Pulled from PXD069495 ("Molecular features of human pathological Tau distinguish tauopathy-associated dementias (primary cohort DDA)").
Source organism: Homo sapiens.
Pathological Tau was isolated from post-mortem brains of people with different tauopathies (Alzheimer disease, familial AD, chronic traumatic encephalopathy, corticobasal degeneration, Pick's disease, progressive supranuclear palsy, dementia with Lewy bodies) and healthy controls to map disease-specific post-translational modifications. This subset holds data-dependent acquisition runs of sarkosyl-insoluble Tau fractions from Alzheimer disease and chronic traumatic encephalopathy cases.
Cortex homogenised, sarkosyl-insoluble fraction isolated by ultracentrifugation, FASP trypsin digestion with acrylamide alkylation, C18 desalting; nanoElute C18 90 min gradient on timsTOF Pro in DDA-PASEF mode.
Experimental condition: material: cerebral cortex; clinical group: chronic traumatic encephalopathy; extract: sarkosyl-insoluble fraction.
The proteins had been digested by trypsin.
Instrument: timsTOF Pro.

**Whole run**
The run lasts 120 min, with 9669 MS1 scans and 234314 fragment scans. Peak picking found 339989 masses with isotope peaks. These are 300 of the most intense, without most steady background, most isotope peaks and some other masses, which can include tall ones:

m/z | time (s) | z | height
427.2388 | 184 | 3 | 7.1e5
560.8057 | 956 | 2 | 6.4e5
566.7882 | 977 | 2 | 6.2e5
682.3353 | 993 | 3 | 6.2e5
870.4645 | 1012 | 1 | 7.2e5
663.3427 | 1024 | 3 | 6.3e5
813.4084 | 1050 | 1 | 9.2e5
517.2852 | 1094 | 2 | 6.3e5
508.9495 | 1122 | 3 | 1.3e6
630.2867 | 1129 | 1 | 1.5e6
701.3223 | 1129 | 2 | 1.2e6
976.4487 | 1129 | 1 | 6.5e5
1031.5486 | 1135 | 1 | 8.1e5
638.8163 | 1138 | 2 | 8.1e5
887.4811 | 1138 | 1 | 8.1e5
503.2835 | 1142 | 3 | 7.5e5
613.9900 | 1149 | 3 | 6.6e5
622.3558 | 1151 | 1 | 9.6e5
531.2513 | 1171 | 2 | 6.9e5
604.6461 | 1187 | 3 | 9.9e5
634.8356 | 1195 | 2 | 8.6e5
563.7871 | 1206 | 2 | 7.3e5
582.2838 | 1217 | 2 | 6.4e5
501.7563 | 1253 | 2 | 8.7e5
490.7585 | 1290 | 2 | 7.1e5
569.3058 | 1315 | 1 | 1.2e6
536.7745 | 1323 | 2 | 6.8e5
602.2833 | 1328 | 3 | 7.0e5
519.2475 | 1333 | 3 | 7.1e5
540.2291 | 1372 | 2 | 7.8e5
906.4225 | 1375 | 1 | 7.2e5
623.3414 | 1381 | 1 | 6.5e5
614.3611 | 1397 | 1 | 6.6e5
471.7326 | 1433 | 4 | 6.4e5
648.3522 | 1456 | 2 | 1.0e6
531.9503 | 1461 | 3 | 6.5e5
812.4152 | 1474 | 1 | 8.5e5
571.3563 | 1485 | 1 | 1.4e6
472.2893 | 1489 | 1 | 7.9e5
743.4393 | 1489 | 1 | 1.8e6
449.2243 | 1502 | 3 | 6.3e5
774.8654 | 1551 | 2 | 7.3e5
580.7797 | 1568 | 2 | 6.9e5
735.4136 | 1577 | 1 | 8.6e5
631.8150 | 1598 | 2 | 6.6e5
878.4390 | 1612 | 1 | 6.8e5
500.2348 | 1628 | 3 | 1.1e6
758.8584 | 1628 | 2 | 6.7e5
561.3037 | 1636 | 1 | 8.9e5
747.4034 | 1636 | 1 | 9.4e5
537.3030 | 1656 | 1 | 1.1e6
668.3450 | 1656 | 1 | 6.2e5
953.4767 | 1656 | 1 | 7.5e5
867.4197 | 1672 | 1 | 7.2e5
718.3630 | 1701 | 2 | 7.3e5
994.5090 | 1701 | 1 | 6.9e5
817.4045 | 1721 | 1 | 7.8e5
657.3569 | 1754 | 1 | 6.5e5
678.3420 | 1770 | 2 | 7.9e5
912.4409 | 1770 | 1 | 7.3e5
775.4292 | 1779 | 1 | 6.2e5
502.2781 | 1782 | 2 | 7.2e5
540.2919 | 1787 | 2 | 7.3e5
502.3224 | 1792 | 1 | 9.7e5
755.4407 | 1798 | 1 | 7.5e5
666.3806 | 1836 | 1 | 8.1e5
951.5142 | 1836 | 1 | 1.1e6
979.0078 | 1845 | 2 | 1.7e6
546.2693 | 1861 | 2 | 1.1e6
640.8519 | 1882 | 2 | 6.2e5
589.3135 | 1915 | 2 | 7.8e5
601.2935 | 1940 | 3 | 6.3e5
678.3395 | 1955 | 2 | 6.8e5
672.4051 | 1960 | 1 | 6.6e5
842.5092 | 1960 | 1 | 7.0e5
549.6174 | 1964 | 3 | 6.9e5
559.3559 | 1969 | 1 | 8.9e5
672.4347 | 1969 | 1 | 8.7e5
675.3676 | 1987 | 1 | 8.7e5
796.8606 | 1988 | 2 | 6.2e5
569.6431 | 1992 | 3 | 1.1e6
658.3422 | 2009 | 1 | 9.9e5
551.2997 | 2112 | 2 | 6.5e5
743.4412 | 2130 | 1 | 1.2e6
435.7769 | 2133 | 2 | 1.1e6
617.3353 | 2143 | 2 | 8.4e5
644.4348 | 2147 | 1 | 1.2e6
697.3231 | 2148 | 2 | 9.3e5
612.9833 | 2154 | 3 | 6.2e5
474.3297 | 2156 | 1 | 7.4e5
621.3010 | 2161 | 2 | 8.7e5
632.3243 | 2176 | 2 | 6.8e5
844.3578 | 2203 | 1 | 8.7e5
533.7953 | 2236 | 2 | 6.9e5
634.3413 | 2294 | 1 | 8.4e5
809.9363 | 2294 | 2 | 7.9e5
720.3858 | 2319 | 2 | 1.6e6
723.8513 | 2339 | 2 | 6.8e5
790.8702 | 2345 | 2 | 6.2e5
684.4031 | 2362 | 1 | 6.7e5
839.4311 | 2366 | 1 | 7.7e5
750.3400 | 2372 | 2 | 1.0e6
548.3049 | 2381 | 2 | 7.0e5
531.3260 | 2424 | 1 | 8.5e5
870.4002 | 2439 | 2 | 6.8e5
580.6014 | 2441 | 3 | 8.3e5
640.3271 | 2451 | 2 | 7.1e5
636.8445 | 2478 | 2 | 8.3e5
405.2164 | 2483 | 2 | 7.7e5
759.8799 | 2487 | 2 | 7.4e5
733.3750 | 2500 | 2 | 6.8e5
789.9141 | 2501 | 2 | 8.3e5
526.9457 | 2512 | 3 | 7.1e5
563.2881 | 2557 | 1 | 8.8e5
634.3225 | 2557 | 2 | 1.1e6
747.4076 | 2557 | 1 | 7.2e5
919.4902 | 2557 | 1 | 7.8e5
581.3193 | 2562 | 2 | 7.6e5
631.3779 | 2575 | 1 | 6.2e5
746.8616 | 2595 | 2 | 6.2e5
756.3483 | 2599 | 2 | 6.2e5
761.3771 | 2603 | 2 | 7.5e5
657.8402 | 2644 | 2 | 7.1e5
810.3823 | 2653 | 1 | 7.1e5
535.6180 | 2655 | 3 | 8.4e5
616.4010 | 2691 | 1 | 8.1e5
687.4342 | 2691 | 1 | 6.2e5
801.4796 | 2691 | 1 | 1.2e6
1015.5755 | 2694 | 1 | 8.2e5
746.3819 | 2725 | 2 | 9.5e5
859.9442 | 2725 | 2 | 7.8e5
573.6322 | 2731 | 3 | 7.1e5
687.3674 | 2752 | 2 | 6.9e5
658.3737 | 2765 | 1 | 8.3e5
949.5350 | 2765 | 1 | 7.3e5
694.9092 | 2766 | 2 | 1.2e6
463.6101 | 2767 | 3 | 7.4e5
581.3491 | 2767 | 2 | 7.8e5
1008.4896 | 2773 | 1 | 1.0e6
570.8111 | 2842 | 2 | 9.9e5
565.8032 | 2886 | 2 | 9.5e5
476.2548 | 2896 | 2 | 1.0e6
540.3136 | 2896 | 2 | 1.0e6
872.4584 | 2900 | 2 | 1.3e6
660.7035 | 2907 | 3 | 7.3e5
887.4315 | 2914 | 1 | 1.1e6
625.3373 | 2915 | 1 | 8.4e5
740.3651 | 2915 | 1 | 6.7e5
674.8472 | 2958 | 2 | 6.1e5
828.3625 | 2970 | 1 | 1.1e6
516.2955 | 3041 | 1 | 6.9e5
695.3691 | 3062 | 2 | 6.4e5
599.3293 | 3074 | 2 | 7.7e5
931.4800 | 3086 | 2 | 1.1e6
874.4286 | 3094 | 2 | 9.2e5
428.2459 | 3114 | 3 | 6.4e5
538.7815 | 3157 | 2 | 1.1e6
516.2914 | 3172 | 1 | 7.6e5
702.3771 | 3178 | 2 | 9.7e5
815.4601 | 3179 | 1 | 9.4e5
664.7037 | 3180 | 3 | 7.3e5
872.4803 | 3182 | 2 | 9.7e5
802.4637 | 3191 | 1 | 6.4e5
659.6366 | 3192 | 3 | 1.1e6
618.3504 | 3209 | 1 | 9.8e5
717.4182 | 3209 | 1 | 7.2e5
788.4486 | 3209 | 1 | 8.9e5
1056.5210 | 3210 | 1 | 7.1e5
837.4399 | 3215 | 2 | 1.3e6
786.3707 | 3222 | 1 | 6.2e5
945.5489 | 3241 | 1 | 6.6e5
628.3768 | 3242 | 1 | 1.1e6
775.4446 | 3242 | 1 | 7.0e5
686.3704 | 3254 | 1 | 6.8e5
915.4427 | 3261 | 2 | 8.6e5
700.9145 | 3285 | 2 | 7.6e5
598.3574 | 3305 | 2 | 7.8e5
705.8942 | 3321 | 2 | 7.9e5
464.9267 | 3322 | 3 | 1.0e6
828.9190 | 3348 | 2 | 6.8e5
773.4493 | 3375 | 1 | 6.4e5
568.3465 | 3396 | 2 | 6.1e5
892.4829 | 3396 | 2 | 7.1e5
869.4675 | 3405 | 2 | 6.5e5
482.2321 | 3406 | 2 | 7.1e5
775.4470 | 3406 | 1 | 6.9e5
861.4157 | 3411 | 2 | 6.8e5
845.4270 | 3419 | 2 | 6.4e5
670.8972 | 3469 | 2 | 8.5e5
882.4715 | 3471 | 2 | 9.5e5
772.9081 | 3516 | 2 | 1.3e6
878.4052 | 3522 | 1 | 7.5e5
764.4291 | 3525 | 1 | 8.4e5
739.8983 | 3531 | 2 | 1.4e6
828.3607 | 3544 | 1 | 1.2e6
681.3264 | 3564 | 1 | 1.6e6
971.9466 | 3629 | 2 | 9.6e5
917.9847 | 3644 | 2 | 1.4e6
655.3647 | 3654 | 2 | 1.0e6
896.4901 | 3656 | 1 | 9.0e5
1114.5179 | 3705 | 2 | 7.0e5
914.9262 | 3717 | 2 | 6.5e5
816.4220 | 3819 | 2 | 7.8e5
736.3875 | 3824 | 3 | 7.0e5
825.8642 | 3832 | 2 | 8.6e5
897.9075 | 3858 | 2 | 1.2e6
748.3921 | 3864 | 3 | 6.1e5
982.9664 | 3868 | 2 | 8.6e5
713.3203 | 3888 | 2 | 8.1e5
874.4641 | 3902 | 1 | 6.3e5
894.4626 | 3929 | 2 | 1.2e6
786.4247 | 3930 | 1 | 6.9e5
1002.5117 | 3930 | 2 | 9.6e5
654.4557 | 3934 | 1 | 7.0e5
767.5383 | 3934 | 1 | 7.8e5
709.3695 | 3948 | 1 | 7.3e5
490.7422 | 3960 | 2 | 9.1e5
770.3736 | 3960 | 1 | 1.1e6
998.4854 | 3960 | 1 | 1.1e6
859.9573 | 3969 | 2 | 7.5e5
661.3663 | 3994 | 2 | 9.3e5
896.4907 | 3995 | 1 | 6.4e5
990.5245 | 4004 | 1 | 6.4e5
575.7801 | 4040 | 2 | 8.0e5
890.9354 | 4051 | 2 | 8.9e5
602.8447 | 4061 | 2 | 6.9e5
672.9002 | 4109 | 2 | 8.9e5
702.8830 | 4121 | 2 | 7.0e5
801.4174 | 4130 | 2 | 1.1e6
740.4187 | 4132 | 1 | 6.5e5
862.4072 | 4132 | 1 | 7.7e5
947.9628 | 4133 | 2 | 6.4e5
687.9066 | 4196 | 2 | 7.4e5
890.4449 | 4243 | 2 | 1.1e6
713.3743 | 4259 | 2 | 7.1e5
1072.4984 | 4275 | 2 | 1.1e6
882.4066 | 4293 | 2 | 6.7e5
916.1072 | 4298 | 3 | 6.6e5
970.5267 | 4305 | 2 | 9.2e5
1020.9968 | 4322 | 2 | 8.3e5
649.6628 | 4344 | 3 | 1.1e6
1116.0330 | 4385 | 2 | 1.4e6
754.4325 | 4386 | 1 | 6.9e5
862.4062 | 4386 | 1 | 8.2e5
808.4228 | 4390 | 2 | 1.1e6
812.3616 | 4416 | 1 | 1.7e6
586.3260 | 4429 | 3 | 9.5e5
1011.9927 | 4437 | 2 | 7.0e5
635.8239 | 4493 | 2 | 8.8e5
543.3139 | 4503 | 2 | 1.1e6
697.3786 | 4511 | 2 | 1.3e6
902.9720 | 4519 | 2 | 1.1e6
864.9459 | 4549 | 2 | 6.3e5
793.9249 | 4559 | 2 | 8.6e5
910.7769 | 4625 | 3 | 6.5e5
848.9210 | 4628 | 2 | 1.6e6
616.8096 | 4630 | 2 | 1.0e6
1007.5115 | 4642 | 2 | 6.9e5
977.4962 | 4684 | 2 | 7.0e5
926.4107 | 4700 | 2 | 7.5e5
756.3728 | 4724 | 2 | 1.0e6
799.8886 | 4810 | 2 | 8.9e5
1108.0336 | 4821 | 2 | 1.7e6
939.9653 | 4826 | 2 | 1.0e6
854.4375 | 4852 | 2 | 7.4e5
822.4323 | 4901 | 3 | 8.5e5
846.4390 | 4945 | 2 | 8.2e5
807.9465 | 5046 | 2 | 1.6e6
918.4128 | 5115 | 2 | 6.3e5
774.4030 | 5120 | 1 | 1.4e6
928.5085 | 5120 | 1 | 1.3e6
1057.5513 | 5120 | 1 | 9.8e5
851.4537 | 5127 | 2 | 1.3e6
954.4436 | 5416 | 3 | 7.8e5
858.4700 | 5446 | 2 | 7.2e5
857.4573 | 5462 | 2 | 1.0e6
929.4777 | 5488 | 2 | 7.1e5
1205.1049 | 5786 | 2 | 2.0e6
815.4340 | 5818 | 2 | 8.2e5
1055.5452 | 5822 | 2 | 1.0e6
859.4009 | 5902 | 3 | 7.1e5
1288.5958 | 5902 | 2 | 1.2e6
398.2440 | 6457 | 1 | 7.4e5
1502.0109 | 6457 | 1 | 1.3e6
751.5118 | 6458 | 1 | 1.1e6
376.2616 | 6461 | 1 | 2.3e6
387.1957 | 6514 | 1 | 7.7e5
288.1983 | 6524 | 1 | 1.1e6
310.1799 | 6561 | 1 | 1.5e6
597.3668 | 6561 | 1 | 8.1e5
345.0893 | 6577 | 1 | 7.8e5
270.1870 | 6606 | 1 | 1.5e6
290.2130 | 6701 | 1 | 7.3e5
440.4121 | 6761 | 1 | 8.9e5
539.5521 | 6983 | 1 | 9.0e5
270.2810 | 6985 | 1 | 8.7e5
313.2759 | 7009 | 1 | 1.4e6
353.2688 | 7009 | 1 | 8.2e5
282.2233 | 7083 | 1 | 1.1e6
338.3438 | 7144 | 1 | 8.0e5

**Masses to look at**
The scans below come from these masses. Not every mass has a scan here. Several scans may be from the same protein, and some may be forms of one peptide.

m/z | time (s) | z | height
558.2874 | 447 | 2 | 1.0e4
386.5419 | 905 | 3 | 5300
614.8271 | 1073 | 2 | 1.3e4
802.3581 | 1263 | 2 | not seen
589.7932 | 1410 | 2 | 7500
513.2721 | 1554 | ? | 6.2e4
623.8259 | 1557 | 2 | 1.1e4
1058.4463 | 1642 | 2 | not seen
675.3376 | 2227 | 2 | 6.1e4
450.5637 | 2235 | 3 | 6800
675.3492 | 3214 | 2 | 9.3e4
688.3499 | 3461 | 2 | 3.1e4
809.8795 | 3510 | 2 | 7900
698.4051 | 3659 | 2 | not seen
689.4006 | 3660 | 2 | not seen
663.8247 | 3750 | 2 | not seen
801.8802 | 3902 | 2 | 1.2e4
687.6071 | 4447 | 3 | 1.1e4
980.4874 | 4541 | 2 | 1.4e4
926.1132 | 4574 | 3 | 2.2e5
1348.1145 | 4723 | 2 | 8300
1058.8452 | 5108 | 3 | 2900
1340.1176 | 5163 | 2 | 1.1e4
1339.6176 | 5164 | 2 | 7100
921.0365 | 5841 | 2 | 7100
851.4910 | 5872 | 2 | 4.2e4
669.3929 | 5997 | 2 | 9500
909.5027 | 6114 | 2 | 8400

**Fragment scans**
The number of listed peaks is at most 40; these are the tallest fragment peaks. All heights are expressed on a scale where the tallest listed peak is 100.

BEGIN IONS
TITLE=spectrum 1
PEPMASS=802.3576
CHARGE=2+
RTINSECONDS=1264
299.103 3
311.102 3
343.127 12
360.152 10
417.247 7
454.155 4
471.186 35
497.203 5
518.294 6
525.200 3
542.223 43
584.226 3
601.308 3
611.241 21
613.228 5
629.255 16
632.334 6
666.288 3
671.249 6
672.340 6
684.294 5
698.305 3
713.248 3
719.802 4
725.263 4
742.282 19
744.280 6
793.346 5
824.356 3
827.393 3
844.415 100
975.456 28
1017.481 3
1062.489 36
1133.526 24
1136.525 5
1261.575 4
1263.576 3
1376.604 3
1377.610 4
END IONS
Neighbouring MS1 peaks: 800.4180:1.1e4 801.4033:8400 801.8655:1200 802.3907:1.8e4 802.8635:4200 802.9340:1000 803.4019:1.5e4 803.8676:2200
Candidates, best first:
1) NTDQAT(-18.01)M(+15.99)PDNTAAQK [less likely]
2) NT(-18.01)DQATM(+15.99)PDNTAAQK [less likely]
3) NTD(-18.01)QATM(+15.99)PDNTAAQK [less likely]
Localization is not certain.
Protein: Myosin-14 (MYH14, Q7Z406), if the peptide is right
Interpreted peaks, assuming the first:
y4 417.247
y5 518.294
y6 632.334
y8 844.415
y8-NH3 827.393
b7-H2O 742.282
parent-H2O^2 793.346

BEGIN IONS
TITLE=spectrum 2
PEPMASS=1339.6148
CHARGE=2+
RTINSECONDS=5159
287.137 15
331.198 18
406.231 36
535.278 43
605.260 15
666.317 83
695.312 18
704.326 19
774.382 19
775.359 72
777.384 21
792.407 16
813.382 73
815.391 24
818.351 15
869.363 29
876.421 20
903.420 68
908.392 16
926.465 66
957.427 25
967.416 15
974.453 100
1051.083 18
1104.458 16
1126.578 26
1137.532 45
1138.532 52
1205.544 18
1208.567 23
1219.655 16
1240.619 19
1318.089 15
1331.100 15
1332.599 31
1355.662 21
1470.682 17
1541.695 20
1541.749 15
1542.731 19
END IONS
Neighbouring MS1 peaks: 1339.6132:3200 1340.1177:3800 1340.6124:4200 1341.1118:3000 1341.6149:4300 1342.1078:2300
Candidates, best first:
1) AVEFQEAQAYADDNSLLFMETSAK [almost certain]
Protein: Ras-related protein Rab-5C (RAB5C, P51148)
Interpreted peaks:
y4 406.231
y5 535.278
y6 666.317
y7 813.382
y8 926.465
y10 1126.578
y11 1240.619
y12 1355.662
y13 1470.682
y14 1541.695
b6 704.326
b7 775.359
b8 903.420
b9 974.453
b10 1137.532
b11 1208.567
b9-NH3 957.427
parent-NH3^2 1331.100
b10 13C 1138.532

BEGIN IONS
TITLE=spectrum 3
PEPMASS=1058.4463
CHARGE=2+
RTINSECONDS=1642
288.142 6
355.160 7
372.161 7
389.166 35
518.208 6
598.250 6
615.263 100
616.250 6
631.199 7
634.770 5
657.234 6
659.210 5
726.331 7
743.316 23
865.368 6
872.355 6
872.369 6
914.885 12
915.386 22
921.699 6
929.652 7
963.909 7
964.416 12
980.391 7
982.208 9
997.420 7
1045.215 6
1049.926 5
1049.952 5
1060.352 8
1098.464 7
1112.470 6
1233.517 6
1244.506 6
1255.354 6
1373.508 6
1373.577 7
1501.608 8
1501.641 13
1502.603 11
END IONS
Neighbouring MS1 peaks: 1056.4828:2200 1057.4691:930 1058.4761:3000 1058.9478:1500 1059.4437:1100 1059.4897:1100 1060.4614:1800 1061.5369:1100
Candidates, best first:
1) SAEPSDREPEC(+71.04)TQPEPTGD [highly likely]
Protein: TBC1 domain family member 1 (TBC1D1, Q86TI0)
Interpreted peaks:
y4 389.166
y5 518.208
y6 615.263
y7 743.316
y11 1244.506
y16^2 914.885
b8 872.369
b10 1098.464
b12 1373.577
b13 1501.608
parent-NH3^2 1049.926
QPE internal 355.160
y16^2 13C 915.386
b13 13C 1502.603

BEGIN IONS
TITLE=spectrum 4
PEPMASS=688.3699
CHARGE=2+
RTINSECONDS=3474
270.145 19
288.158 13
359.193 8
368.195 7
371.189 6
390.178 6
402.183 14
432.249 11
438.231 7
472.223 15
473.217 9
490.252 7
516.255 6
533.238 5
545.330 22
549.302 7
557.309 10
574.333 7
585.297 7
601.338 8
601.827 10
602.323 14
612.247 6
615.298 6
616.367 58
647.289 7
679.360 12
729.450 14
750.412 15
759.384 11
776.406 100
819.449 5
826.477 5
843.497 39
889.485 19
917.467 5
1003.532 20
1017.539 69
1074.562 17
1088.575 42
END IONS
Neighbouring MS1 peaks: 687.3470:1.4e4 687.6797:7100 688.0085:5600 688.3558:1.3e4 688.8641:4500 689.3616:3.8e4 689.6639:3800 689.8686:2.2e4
Candidates, best first:
1) SSLAC(+71.04)NIALDAVK [almost certain]
Protein: T-complex protein 1 subunit gamma (CCT3, P49368)
Interpreted peaks:
y4 432.249
y5 545.330
y6 616.367
y7 729.450
y8 843.497
y9 1017.539
y10 1088.575
y11^2 601.338
b3 288.158
b4 359.193
b5 533.238
b6 647.289
y8-NH3 826.477
b3-H2O 270.145
parent-H2O^2 679.360
C(+71.04)NI internal 402.183
LAC(+71.04)N internal 473.217

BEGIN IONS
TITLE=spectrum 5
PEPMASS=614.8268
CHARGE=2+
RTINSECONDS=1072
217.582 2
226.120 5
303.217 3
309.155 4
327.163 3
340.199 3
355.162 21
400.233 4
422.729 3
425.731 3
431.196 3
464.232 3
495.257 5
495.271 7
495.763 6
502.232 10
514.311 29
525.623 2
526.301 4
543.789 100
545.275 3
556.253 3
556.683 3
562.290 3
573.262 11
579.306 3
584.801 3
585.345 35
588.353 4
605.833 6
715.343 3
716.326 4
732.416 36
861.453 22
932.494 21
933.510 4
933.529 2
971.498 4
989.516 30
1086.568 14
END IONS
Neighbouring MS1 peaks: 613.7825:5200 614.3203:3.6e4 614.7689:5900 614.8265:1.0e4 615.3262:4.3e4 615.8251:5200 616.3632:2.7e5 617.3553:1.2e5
Candidates, best first:
1) AAPGAEFAPNKR [almost certain]
Protein: Non-POU domain-containing octamer-binding protein (NONO, Q15233)
Interpreted peaks:
y2 303.217
y4 514.311
y5 585.345
y6 732.416
y7 861.453
y8 932.494
y9 989.516
y9^2 495.257
y10 1086.568
y10^2 543.789
y11^2 579.306
b8 715.343
y3-NH3 400.233
y9-H2O 971.498
APG internal 226.120
PNK internal 340.199
PGAE internal 355.162
PGAEF internal 502.232
PGAEFA internal 573.262
y9^2 13C 495.763

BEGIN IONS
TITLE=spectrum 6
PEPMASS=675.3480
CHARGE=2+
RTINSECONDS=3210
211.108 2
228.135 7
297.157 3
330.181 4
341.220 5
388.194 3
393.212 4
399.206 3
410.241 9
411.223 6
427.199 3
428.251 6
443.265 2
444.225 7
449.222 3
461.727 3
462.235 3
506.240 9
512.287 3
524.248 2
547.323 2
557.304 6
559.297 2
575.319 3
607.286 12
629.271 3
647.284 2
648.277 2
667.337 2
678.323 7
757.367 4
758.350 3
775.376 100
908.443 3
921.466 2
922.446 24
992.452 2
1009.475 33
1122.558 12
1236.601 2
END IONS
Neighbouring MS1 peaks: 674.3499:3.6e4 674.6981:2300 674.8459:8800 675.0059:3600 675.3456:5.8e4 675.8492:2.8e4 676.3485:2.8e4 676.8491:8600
Candidates, best first:
1) LNISFPATGC(+71.04)QK [almost certain]
Protein: Small ribosomal subunit protein eS6 (RPS6, P62753)
Interpreted peaks:
y3 449.222
y4 506.240
y5 607.286
y6 678.323
y7 775.376
y7^2 388.194
y8 922.446
y8^2 461.727
y9 1009.475
y10 1122.558
y11 1236.601
b2 228.135
b3 341.220
b4 428.251
b5 575.319
y7-H2O 757.367
y7-NH3 758.350
y9-NH3 992.452
b2-NH3 211.108
b4-H2O 410.241
b4-NH3 411.223
b5-H2O 557.304
a5 547.323
NISF internal 462.235
PATGC(+71.04)Q internal 629.271

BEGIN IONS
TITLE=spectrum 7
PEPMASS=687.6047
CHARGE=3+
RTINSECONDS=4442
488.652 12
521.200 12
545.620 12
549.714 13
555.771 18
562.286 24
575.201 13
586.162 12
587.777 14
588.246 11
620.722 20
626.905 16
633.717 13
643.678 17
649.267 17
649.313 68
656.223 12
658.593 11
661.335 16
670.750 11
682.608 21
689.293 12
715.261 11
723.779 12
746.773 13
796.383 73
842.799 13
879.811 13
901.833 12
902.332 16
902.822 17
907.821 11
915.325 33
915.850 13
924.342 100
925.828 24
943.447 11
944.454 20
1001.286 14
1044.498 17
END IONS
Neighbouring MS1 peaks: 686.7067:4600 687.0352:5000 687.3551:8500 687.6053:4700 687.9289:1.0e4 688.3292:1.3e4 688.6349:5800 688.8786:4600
Candidates, best first: unassigned

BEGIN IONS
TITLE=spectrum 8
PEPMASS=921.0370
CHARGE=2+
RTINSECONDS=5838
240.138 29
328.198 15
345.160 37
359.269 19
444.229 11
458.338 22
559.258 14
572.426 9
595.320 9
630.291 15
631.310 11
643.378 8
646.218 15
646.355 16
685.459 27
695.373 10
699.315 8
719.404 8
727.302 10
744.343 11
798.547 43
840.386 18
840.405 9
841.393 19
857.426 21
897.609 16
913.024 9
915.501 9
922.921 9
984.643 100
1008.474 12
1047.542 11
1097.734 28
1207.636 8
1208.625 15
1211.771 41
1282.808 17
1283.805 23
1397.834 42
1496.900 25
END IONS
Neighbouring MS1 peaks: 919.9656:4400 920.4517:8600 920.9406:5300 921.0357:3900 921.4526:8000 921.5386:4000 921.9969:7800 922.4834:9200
Candidates, best first:
1) GC(+71.04)IVDANLSVLNLVIVK [almost certain]
Protein: Small ribosomal subunit protein eS6 (RPS6, P62753)
Interpreted peaks:
y3 359.269
y4 458.338
y6 685.459
y7 798.547
y8 897.609
y9 984.643
y10 1097.734
y11 1211.771
y12 1282.808
y13 1397.834
y14 1496.900
b3 345.160
b4 444.229
b5 559.258
b6 630.291
b7 744.343
b8 857.426
b7-NH3 727.302
b8-NH3 840.386
b8-NH3 13C 841.393
y12 13C 1283.805

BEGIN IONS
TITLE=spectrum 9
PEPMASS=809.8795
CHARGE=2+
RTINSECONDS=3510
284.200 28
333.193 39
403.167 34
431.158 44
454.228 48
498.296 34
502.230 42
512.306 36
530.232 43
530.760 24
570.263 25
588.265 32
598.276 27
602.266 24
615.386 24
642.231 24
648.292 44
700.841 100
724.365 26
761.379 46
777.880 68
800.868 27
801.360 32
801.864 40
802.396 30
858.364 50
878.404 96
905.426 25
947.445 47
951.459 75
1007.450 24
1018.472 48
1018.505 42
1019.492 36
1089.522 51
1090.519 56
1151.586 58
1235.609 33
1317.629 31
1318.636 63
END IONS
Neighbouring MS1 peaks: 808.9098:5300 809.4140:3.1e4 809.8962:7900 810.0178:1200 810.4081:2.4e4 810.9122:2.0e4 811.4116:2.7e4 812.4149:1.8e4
Candidates, best first:
1) M(+15.99)AT(-18.01)EVAADALGEEWK [highly likely]
Protein: Small ribosomal subunit protein eS6 (RPS6, P62753)
Interpreted peaks:
y2 333.193
y5 648.292
y6 761.379
y8 947.445
y9 1018.472
y10 1089.522
y12 1317.629
y13^2 700.841
b4 431.158
b5 530.232
b9 858.364
a5 502.230
parent-H2O^2 800.868
parent-NH3^2 801.360
parent-NH3^2 13C 801.864
y10 13C 1090.519

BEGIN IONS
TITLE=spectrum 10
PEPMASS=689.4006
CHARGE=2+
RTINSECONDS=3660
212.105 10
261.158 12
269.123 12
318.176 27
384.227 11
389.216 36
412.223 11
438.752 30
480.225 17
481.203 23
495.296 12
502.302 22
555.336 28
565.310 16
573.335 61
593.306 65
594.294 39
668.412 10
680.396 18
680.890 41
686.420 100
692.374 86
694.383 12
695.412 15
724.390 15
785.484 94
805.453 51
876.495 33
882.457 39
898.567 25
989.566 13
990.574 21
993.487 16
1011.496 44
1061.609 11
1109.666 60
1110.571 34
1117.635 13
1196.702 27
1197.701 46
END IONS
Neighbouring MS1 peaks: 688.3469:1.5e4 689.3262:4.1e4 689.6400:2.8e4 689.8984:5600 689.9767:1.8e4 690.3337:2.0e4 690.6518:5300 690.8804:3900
Candidates, best first:
1) QAS(-18.01)PNIVIALAGNK [about even]
Protein: Ras-related protein Rab-5C (RAB5C, P51148), if the peptide is right
Interpreted peaks:
y2 261.158
y3 318.176
y4 389.216
y5 502.302
y6 573.335
y7 686.420
y8 785.484
y9 898.567
y11 1109.666
y11^2 555.336
b3 269.123
b5 480.225
b6 593.306
b7 692.374
b8 805.453
b9 876.495
b10 989.566
b12 1117.635
a6 565.310
parent-H2O^2 680.396
parent-NH3^2 680.890
PN internal 212.105

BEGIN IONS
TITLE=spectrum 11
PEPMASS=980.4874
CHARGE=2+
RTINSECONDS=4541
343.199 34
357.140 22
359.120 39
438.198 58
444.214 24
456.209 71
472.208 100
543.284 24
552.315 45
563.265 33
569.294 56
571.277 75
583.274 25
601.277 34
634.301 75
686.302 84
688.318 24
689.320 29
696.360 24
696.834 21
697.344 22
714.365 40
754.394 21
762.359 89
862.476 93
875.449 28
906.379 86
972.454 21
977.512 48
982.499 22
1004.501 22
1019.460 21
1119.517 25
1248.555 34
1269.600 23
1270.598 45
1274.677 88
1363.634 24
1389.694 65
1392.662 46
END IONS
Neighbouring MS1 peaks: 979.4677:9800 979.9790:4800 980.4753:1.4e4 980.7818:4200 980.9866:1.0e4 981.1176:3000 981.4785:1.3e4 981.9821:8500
Candidates, best first:
1) NEDLVDPSLDPNVYITR [highly likely]
Protein: Netrin receptor UNC5A (UNC5A, Q6ZN44)
Interpreted peaks:
y4 552.315
y7 862.476
y8 977.512
y11 1274.677
y12 1389.694
b3 359.120
b4 472.208
b5 571.277
b6 686.302
a4 444.214
Looks chimeric with: TQLEELEDELQATEDAK, 2+, precursor 981.47. Ions: b3 343.199, y5 563.265, y6 634.301, b6 714.365, y7 762.359, y8 875.449, y10 1119.517, y11 1248.555

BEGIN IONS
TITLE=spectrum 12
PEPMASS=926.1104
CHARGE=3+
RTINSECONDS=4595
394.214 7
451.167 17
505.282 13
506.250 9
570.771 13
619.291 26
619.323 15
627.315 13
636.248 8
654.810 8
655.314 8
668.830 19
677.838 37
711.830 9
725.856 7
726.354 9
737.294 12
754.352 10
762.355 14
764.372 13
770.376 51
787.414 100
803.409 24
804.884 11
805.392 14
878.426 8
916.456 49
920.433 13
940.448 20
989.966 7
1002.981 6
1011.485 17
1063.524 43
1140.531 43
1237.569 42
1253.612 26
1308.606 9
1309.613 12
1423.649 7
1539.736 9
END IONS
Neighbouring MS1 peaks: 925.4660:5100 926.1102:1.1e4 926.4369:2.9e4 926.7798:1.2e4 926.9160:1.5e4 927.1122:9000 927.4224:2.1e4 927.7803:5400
Candidates, best first:
1) FINDLM(+15.99)QVLYTNEYMATHSLTGAK [about even]
Protein: BEN domain-containing protein 6 (BEND6, Q5SZJ8), if the peptide is right
Interpreted peaks:
y12 1308.606
y12^2 654.810
y13^2 711.830
y14^2 762.355
b10 1253.612
parent-NH3^3 920.433
y12^2 13C 655.314
y12 13C 1309.613

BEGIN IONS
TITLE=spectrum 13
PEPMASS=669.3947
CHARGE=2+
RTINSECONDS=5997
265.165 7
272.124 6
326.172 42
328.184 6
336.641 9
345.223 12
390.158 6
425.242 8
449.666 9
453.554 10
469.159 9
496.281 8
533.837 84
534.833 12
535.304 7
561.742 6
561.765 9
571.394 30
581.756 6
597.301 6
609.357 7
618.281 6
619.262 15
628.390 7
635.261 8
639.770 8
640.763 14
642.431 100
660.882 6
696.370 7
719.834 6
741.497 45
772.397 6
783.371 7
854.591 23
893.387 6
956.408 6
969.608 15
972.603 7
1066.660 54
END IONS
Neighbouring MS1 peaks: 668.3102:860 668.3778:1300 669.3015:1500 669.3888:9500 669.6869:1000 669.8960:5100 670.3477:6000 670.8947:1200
Candidates, best first:
1) N(+0.98)GVPDLVALLAVR [highly likely]
Protein: Paraneoplastic antigen-like protein 8B (PNMA8B, Q9ULN7)
Interpreted peaks:
y3 345.223
y5 571.394
y6 642.431
y7 741.497
y8 854.591
y9 969.608
y10 1066.660
y10^2 533.837
b3 272.124
parent-NH3^2 660.882
PDL internal 326.172
DLV internal 328.184
VPDL internal 425.242
PDLVAL internal 609.357

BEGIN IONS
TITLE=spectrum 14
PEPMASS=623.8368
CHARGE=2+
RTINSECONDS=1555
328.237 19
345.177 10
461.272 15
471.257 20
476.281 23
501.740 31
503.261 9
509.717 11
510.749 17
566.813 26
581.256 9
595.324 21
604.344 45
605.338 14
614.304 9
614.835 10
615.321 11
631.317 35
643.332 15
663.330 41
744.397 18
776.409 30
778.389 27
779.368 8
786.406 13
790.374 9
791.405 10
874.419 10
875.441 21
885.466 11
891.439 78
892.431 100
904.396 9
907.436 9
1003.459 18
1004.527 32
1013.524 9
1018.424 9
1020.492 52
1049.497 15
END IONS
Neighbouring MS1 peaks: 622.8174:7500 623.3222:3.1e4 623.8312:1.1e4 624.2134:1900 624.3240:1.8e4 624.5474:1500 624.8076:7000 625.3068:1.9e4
Candidates, best first:
1) LIQNC(+71.04)GASTIR [almost certain]
Protein: T-complex protein 1 subunit gamma (CCT3, P49368)
Interpreted peaks:
y4 476.281
y6 604.344
y7 778.389
y8 892.431
y9 1020.492
y9^2 510.749
y8-H2O 874.419
y9-NH3 1003.459
y9-H2O^2 501.740
parent-H2O^2 614.835
parent-NH3^2 615.321

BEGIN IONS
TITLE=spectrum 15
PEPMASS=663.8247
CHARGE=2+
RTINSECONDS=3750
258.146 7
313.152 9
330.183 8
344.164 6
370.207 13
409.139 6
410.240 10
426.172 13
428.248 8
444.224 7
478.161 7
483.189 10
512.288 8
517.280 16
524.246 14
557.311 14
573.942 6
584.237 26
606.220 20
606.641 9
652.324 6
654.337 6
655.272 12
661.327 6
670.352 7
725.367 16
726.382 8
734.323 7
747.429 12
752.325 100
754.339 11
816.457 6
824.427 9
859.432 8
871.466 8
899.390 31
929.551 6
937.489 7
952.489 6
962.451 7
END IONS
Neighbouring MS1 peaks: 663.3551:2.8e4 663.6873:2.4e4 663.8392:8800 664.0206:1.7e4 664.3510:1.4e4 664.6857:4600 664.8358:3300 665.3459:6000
Against scan 6, this peptide measures about 23.05 Da lighter. Shared peaks include scan 6's b4. Moved by the same mass: that scan's y3 to 426.172, y4 to 483.189, y5 to 584.237, y6 to 655.272, y7 to 752.325.
Candidates, best first:
1) LNISFPATGC(+47.98)QK [highly likely]
Protein: Small ribosomal subunit protein eS6 (RPS6, P62753)
Interpreted peaks:
y3 426.172
y4 483.189
y5 584.237
y6 655.272
y7 752.325
y8 899.390
b4 428.248
y2-NH3 258.146
y3-NH3 409.139
y7-H2O 734.323
b4-H2O 410.240
b5-H2O 557.311
b7-NH3 726.382
PATGC(+47.98) internal 478.161
PATGC(+47.98)Q internal 606.220

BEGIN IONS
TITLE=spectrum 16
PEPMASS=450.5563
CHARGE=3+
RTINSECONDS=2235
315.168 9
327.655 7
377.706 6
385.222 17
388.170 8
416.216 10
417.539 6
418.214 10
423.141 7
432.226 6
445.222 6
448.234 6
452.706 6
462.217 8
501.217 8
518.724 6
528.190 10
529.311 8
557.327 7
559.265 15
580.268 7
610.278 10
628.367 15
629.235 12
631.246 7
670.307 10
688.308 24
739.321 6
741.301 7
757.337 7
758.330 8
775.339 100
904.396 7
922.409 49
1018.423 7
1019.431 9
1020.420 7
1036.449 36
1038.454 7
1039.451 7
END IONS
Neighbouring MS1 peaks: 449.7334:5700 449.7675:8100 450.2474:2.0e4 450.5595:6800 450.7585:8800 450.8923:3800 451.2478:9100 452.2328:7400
Candidates, best first:
1) LSLNFSEC(+71.04)HTK [almost certain]
Protein: Ras GTPase-activating protein-binding protein 2 (G3BP2, Q9UN86)
Interpreted peaks:
y3 385.222
y4 559.265
y5 688.308
y6 775.339
y6^2 388.170
y7 922.409
y8 1036.449
y8^2 518.724
y6-H2O 757.337
y7-H2O 904.396
y7-H2O^2 452.706
y8-NH3 1019.431
y10-NH3^2 610.278
SLN internal 315.168
SEC(+71.04)H internal 528.190

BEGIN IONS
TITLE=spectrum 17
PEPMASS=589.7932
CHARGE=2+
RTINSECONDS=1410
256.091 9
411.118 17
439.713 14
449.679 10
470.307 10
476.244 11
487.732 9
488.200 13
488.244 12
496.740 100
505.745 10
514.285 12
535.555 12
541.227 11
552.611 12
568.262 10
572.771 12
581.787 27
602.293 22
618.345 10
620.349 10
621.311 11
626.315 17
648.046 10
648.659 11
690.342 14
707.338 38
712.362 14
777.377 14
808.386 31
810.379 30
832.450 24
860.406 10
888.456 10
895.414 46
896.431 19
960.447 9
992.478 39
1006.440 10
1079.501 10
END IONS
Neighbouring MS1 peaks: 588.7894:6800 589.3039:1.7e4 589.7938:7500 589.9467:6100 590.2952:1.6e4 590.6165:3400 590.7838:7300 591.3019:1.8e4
Candidates, best first:
1) VSPSTSDLAC(+71.04)K [almost certain]
Protein: Netrin receptor UNC5A (UNC5A, Q6ZN44)
Interpreted peaks:
y6 707.338
y7 808.386
y8 895.414
y9 992.478
y9^2 496.740
y10 1079.501
y5-H2O 602.293
y9-H2O^2 487.732
PSTSD internal 488.200

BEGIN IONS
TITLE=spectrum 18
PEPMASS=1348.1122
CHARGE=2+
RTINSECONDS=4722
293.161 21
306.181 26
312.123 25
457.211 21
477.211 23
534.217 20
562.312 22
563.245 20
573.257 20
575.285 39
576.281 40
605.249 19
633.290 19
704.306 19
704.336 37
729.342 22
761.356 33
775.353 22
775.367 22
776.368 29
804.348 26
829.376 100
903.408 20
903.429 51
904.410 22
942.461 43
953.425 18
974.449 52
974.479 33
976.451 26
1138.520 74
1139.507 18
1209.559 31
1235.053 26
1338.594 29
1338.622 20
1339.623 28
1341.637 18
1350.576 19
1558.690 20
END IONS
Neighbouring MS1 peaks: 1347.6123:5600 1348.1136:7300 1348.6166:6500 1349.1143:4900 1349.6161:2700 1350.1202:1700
Compared with scan 2, this peptide measures about 16.99 Da heavier. The peaks in common include that scan's b6, b7, b8 and b9. Moved by the same mass: scan 2's y14 to 1558.690.
Candidates, best first:
1) AVEFQEAQAYADDN(+0.98)SLLFM(+15.99)ETSAK [more likely than not]
Protein: Ras-related protein Rab-5C (RAB5C, P51148), if the peptide is right
Interpreted peaks:
y7 829.376
y8 942.461
y14 1558.690
b5 575.285
b6 704.336
b7 775.367
b8 903.429
b9 974.449
EFQE internal 534.217

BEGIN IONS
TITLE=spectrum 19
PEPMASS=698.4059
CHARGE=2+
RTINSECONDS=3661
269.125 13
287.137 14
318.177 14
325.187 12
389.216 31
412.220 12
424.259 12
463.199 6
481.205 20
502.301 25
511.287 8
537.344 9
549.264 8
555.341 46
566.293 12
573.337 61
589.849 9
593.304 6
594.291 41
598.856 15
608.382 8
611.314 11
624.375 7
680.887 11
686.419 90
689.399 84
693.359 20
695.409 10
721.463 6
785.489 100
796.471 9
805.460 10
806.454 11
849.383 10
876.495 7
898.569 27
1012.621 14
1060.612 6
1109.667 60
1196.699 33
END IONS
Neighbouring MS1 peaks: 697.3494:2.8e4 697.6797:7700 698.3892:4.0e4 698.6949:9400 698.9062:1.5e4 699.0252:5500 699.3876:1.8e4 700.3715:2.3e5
Candidates, best first:
1) QASPNIVIALAGNK [almost certain]
Protein: Ras-related protein Rab-5C (RAB5C, P51148)
Interpreted peaks:
y3 318.177
y4 389.216
y5 502.301
y6 573.337
y7 686.419
y8 785.489
y9 898.569
y10 1012.621
y11 1109.667
y11^2 555.341
y12 1196.699
y12^2 598.856
b3 287.137
b6 611.314
y12-H2O^2 589.849
b3-H2O 269.125
b5-NH3 481.205
b6-H2O 593.304
b6-NH3 594.291
b7-NH3 693.359
b8-H2O 805.460
b8-NH3 806.454
b9-H2O 876.495
b11-H2O 1060.612
parent-H2O^2 689.399
PNI internal 325.187
SPNI internal 412.220
PNIV internal 424.259
PNIVI internal 537.344
PNIVIA internal 608.382

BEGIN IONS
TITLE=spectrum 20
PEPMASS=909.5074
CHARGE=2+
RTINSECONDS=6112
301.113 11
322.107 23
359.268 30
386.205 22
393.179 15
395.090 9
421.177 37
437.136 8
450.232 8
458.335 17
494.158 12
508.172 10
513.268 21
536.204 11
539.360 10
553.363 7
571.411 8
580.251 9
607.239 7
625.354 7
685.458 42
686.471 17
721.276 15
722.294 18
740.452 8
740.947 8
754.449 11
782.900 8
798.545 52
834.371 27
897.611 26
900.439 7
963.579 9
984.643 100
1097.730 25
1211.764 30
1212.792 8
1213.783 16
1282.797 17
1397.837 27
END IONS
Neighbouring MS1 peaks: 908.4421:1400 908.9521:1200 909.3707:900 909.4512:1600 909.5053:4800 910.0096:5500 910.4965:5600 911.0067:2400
Relative to scan 8, this peptide measures about 23.06 Da lighter. The peaks in common include that scan's y6, y7, y8, y9, y10, y11, y12 and y13. Shifted by that mass: scan 8's b3 to 322.107, b4 to 421.177, b5 to 536.204, b6 to 607.239, b7 to 721.276.
Candidates, best first:
1) GC(+47.98)IVDANLSVLNLVIVK [highly likely]
Protein: Small ribosomal subunit protein eS6 (RPS6, P62753)
Interpreted peaks:
y3 359.268
y4 458.335
y5 571.411
y6 685.458
y7 798.545
y8 897.611
y9 984.643
y10 1097.730
y11 1211.764
y12 1282.797
y13 1397.837
b3 322.107
b4 421.177
b5 536.204
b6 607.239
b7 721.276
b8 834.371
y14-NH3^2 740.452
a4 393.179
DAN internal 301.113
ANLS internal 386.205
y14-NH3^2 13C 740.947

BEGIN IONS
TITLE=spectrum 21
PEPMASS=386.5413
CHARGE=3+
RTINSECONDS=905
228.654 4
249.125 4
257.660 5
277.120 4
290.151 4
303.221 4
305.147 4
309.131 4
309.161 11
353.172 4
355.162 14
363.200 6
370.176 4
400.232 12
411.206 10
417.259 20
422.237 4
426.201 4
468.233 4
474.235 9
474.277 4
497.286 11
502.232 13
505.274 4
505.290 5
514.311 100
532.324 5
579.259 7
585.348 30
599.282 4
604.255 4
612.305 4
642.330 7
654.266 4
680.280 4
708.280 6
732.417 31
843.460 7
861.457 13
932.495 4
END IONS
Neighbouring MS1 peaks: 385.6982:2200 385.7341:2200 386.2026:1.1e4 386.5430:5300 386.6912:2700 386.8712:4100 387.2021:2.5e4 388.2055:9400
Against scan 5, this peptide measures about 71.04 Da lighter. Shared peaks include that scan's y4, y5, y6, y7 and y8.
Candidates, best first:
1) APGAEFAPNKR [almost certain]
Protein: Non-POU domain-containing octamer-binding protein (NONO, Q15233)
Interpreted peaks:
y3 417.259
y4 514.311
y4^2 257.660
y5 585.348
y6 732.417
y7 861.457
y8 932.495
b5 426.201
y3-NH3 400.232
y4-NH3 497.286
y7-H2O 843.460
EF-CO internal 249.125
EF internal 277.120
PGAE internal 355.162
PGAEF internal 502.232

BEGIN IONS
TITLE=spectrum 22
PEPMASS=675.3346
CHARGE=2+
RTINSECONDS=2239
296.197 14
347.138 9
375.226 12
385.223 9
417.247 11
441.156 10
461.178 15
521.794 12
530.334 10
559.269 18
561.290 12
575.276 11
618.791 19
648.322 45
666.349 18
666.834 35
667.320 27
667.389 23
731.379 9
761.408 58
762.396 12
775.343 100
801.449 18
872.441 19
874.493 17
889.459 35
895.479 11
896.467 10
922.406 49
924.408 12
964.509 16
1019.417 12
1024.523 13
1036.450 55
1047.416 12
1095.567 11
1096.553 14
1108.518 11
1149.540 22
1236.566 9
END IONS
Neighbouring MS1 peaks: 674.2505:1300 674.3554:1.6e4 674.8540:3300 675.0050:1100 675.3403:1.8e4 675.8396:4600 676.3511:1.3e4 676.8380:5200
The same neutral mass as scan 16, at another charge and at about the same time. Recurring here: scan 16's y3, y4, y6, y7 and y8.
Candidates, best first:
1) LSLNFSEC(+71.04)HTK [almost certain]
Protein: Ras GTPase-activating protein-binding protein 2 (G3BP2, Q9UN86)
Interpreted peaks:
y3 385.223
y4 559.269
y6 775.343
y7 922.406
y8 1036.450
y9 1149.540
y9^2 575.276
y10 1236.566
y10^2 618.791
y8-NH3 1019.417
b3-H2O 296.197
EC(+71.04)H internal 441.156

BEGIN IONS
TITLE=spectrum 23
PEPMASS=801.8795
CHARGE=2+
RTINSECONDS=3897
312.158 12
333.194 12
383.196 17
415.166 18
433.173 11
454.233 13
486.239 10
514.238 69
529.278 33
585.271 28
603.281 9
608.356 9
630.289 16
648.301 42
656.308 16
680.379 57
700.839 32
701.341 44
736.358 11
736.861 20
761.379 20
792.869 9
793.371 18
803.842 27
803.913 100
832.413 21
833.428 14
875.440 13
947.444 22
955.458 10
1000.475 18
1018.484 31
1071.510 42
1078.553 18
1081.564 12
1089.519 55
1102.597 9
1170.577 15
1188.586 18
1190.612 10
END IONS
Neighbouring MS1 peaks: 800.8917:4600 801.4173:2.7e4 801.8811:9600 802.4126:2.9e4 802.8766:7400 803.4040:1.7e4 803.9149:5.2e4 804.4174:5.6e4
Against scan 9, the neutral mass is about 16.00 Da lighter. Recurring here: scan 9's y2, y5, y6, y8, y9, y10 and y13^2. Moved by the same mass: that scan's b4 to 415.166, b5 to 514.238.
Candidates, best first:
1) MAT(-18.01)EVAADALGEEWK [about even]
2) MATE(-18.01)VAADALGEEWK [less likely]
Localization is not certain.
Protein: Small ribosomal subunit protein eS6 (RPS6, P62753), if the peptide is right
Interpreted peaks, assuming the first:
y2 333.194
y5 648.301
y6 761.379
y7 832.413
y8 947.444
y9 1018.484
y10 1089.519
y11 1188.586
y13^2 700.839
y14^2 736.358
b4 415.166
b5 514.238
b6 585.271
b7 656.308
b10 955.458
y5-H2O 630.289
y9-H2O 1000.475
y10-H2O 1071.510
y11-H2O 1170.577
a5 486.239
parent-H2O^2 792.869
parent-NH3^2 793.371
T(-18.01)EV internal 312.158
AT(-18.01)EV internal 383.196
y13^2 13C 701.341
y14^2 13C 736.861

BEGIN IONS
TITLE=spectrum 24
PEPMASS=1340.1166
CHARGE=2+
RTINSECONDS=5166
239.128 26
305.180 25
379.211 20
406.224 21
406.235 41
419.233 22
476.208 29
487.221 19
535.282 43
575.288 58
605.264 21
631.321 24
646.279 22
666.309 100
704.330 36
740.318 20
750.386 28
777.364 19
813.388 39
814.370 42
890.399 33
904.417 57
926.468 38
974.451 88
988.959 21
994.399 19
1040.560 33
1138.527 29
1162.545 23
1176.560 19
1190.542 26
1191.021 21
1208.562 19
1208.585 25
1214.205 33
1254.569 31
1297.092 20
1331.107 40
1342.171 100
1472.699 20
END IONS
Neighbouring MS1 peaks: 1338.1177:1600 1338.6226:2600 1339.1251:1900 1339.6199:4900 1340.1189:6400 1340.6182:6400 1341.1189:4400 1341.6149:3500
Candidates, best first:
1) AVEFQEAQAYADDN(+0.98)SLLFMETSAK [less likely]
2) AVEFQEAQAYADDNSLLFMETSAK via the M+1 peak [less likely]
3) AVEFQEAQ(+0.98)AYADDNSLLFMETSAK [less likely]
Protein: Ras-related protein Rab-5C (RAB5C, P51148)
Interpreted peaks, assuming the first:
y3 305.180
y4 406.235
y5 535.282
y6 666.309
y7 813.388
y8 926.468
y21^2 1190.542
b5 575.288
b6 704.330
b9 974.451
b11 1208.562
parent-H2O^2 1331.107

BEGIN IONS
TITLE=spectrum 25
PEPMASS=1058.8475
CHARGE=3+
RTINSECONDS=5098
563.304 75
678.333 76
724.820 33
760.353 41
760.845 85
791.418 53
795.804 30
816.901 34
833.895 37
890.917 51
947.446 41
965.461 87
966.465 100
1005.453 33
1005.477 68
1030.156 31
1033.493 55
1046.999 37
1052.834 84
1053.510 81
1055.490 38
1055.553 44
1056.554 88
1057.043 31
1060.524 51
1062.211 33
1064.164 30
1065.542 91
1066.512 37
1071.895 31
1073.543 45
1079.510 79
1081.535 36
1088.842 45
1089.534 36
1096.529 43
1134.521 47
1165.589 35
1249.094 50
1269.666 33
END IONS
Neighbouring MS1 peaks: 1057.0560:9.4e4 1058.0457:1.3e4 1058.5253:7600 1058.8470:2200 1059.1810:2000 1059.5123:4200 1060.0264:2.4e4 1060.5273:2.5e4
Candidates, best first:
1) GQFHEYQESTIGAAFLTQTVC(+71.04)LDDTTVK via the M+1 peak [highly likely]
Protein: Ras-related protein Rab-5C (RAB5C, P51148)
Interpreted peaks:
y5 563.304
y6 678.333
y7 791.418
y8 965.461
y10 1165.589
b13^2 724.820
b14^2 760.353
b15^2 833.895
b19^2 1055.490
y8-H2O 947.446
b19-NH3^2 1046.999
b20-NH3^2 1096.529
parent-NH3^3 1052.834
y8 13C 966.465

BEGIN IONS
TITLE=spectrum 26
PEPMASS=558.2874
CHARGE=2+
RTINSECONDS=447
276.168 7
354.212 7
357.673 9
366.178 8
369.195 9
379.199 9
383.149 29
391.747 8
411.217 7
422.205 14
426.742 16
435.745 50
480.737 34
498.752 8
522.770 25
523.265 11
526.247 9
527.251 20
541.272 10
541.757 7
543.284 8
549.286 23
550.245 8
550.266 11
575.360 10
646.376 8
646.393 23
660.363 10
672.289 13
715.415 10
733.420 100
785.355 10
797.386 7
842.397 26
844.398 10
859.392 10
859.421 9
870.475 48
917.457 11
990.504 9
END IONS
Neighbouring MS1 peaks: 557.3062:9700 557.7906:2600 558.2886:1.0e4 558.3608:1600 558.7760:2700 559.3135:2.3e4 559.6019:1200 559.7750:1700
Candidates, best first:
1) AC(+71.04)HSASLTVR [almost certain]
Protein: Non-POU domain-containing octamer-binding protein (NONO, Q15233)
Interpreted peaks:
y5 575.360
y6 646.393
y7 733.420
y8 870.475
y8^2 435.745
y9^2 522.770
b3 383.149
b8 842.397
y7-H2O 715.415
y8-H2O^2 426.742
parent-H2O^2 549.286

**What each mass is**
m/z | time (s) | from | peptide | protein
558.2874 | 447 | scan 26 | AC(+71.04)HSASLTVR | NONO
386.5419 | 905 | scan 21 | APGAEFAPNKR | NONO
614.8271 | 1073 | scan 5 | AAPGAEFAPNKR | NONO
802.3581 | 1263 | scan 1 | NTDQAT(-18.01)M(+15.99)PDNTAAQK (only a guess) | MYH14, if the peptide is right
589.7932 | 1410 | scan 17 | VSPSTSDLAC(+71.04)K | UNC5A
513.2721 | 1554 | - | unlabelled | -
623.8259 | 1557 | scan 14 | LIQNC(+71.04)GASTIR | CCT3
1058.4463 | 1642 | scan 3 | SAEPSDREPEC(+71.04)TQPEPTGD | TBC1D1
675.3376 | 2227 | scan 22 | LSLNFSEC(+71.04)HTK | G3BP2
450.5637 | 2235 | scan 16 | LSLNFSEC(+71.04)HTK | G3BP2
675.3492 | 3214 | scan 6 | LNISFPATGC(+71.04)QK | RPS6
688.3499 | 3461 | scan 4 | SSLAC(+71.04)NIALDAVK | CCT3
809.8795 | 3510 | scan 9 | M(+15.99)AT(-18.01)EVAADALGEEWK | RPS6
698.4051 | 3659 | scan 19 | QASPNIVIALAGNK | RAB5C
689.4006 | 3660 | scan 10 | QAS(-18.01)PNIVIALAGNK (uncertain) | RAB5C, if the peptide is right
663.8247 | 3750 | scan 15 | LNISFPATGC(+47.98)QK | RPS6
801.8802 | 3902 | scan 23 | MAT(-18.01)EVAADALGEEWK (uncertain) | RPS6, if the peptide is right
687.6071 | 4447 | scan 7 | unlabelled | -
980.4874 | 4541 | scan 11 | NEDLVDPSLDPNVYITR | UNC5A
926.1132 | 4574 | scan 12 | FINDLM(+15.99)QVLYTNEYMATHSLTGAK (uncertain) | BEND6, if the peptide is right
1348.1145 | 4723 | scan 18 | AVEFQEAQAYADDN(+0.98)SLLFM(+15.99)ETSAK (uncertain) | RAB5C, if the peptide is right
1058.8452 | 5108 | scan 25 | GQFHEYQESTIGAAFLTQTVC(+71.04)LDDTTVK via the M+1 peak | RAB5C
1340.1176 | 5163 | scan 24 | AVEFQEAQAYADDN(+0.98)SLLFMETSAK (modification uncertain) | RAB5C
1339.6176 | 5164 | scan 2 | AVEFQEAQAYADDNSLLFMETSAK | RAB5C
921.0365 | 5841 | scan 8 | GC(+71.04)IVDANLSVLNLVIVK | RPS6
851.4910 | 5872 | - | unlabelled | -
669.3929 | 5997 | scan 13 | N(+0.98)GVPDLVALLAVR | PNMA8B
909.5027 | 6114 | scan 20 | GC(+47.98)IVDANLSVLNLVIVK | RPS6

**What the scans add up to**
- Scans 2, 19, 24 and 25: 3 peptides of Ras-related protein Rab-5C (RAB5C, P51148). These scans cover residues 44-71, 122-135 and 143-166 of its 216 residues. Scans 10 and 18 may belong here too.
- Scans 4 and 14: 2 peptides of T-complex protein 1 subunit gamma (CCT3, P49368). These scans cover residues 169-181 and 451-461 of its 545 residues.
- Scans 5, 21 and 26: 3 peptides of Non-POU domain-containing octamer-binding protein (NONO, Q15233). These scans cover residues 144-153 and 457-468 of its 471 residues.
- Scans 6, 8, 9, 15 and 20: 3 peptides of Small ribosomal subunit protein eS6 (RPS6, P62753). These scans cover residues 3-14, 32-46 and 99-115 of its 249 residues. Scan 23 may belong here too.
- Scans 11 and 17: 2 peptides of Netrin receptor UNC5A (UNC5A, Q6ZN44). These scans cover residues 186-202 and 697-707 of its 842 residues.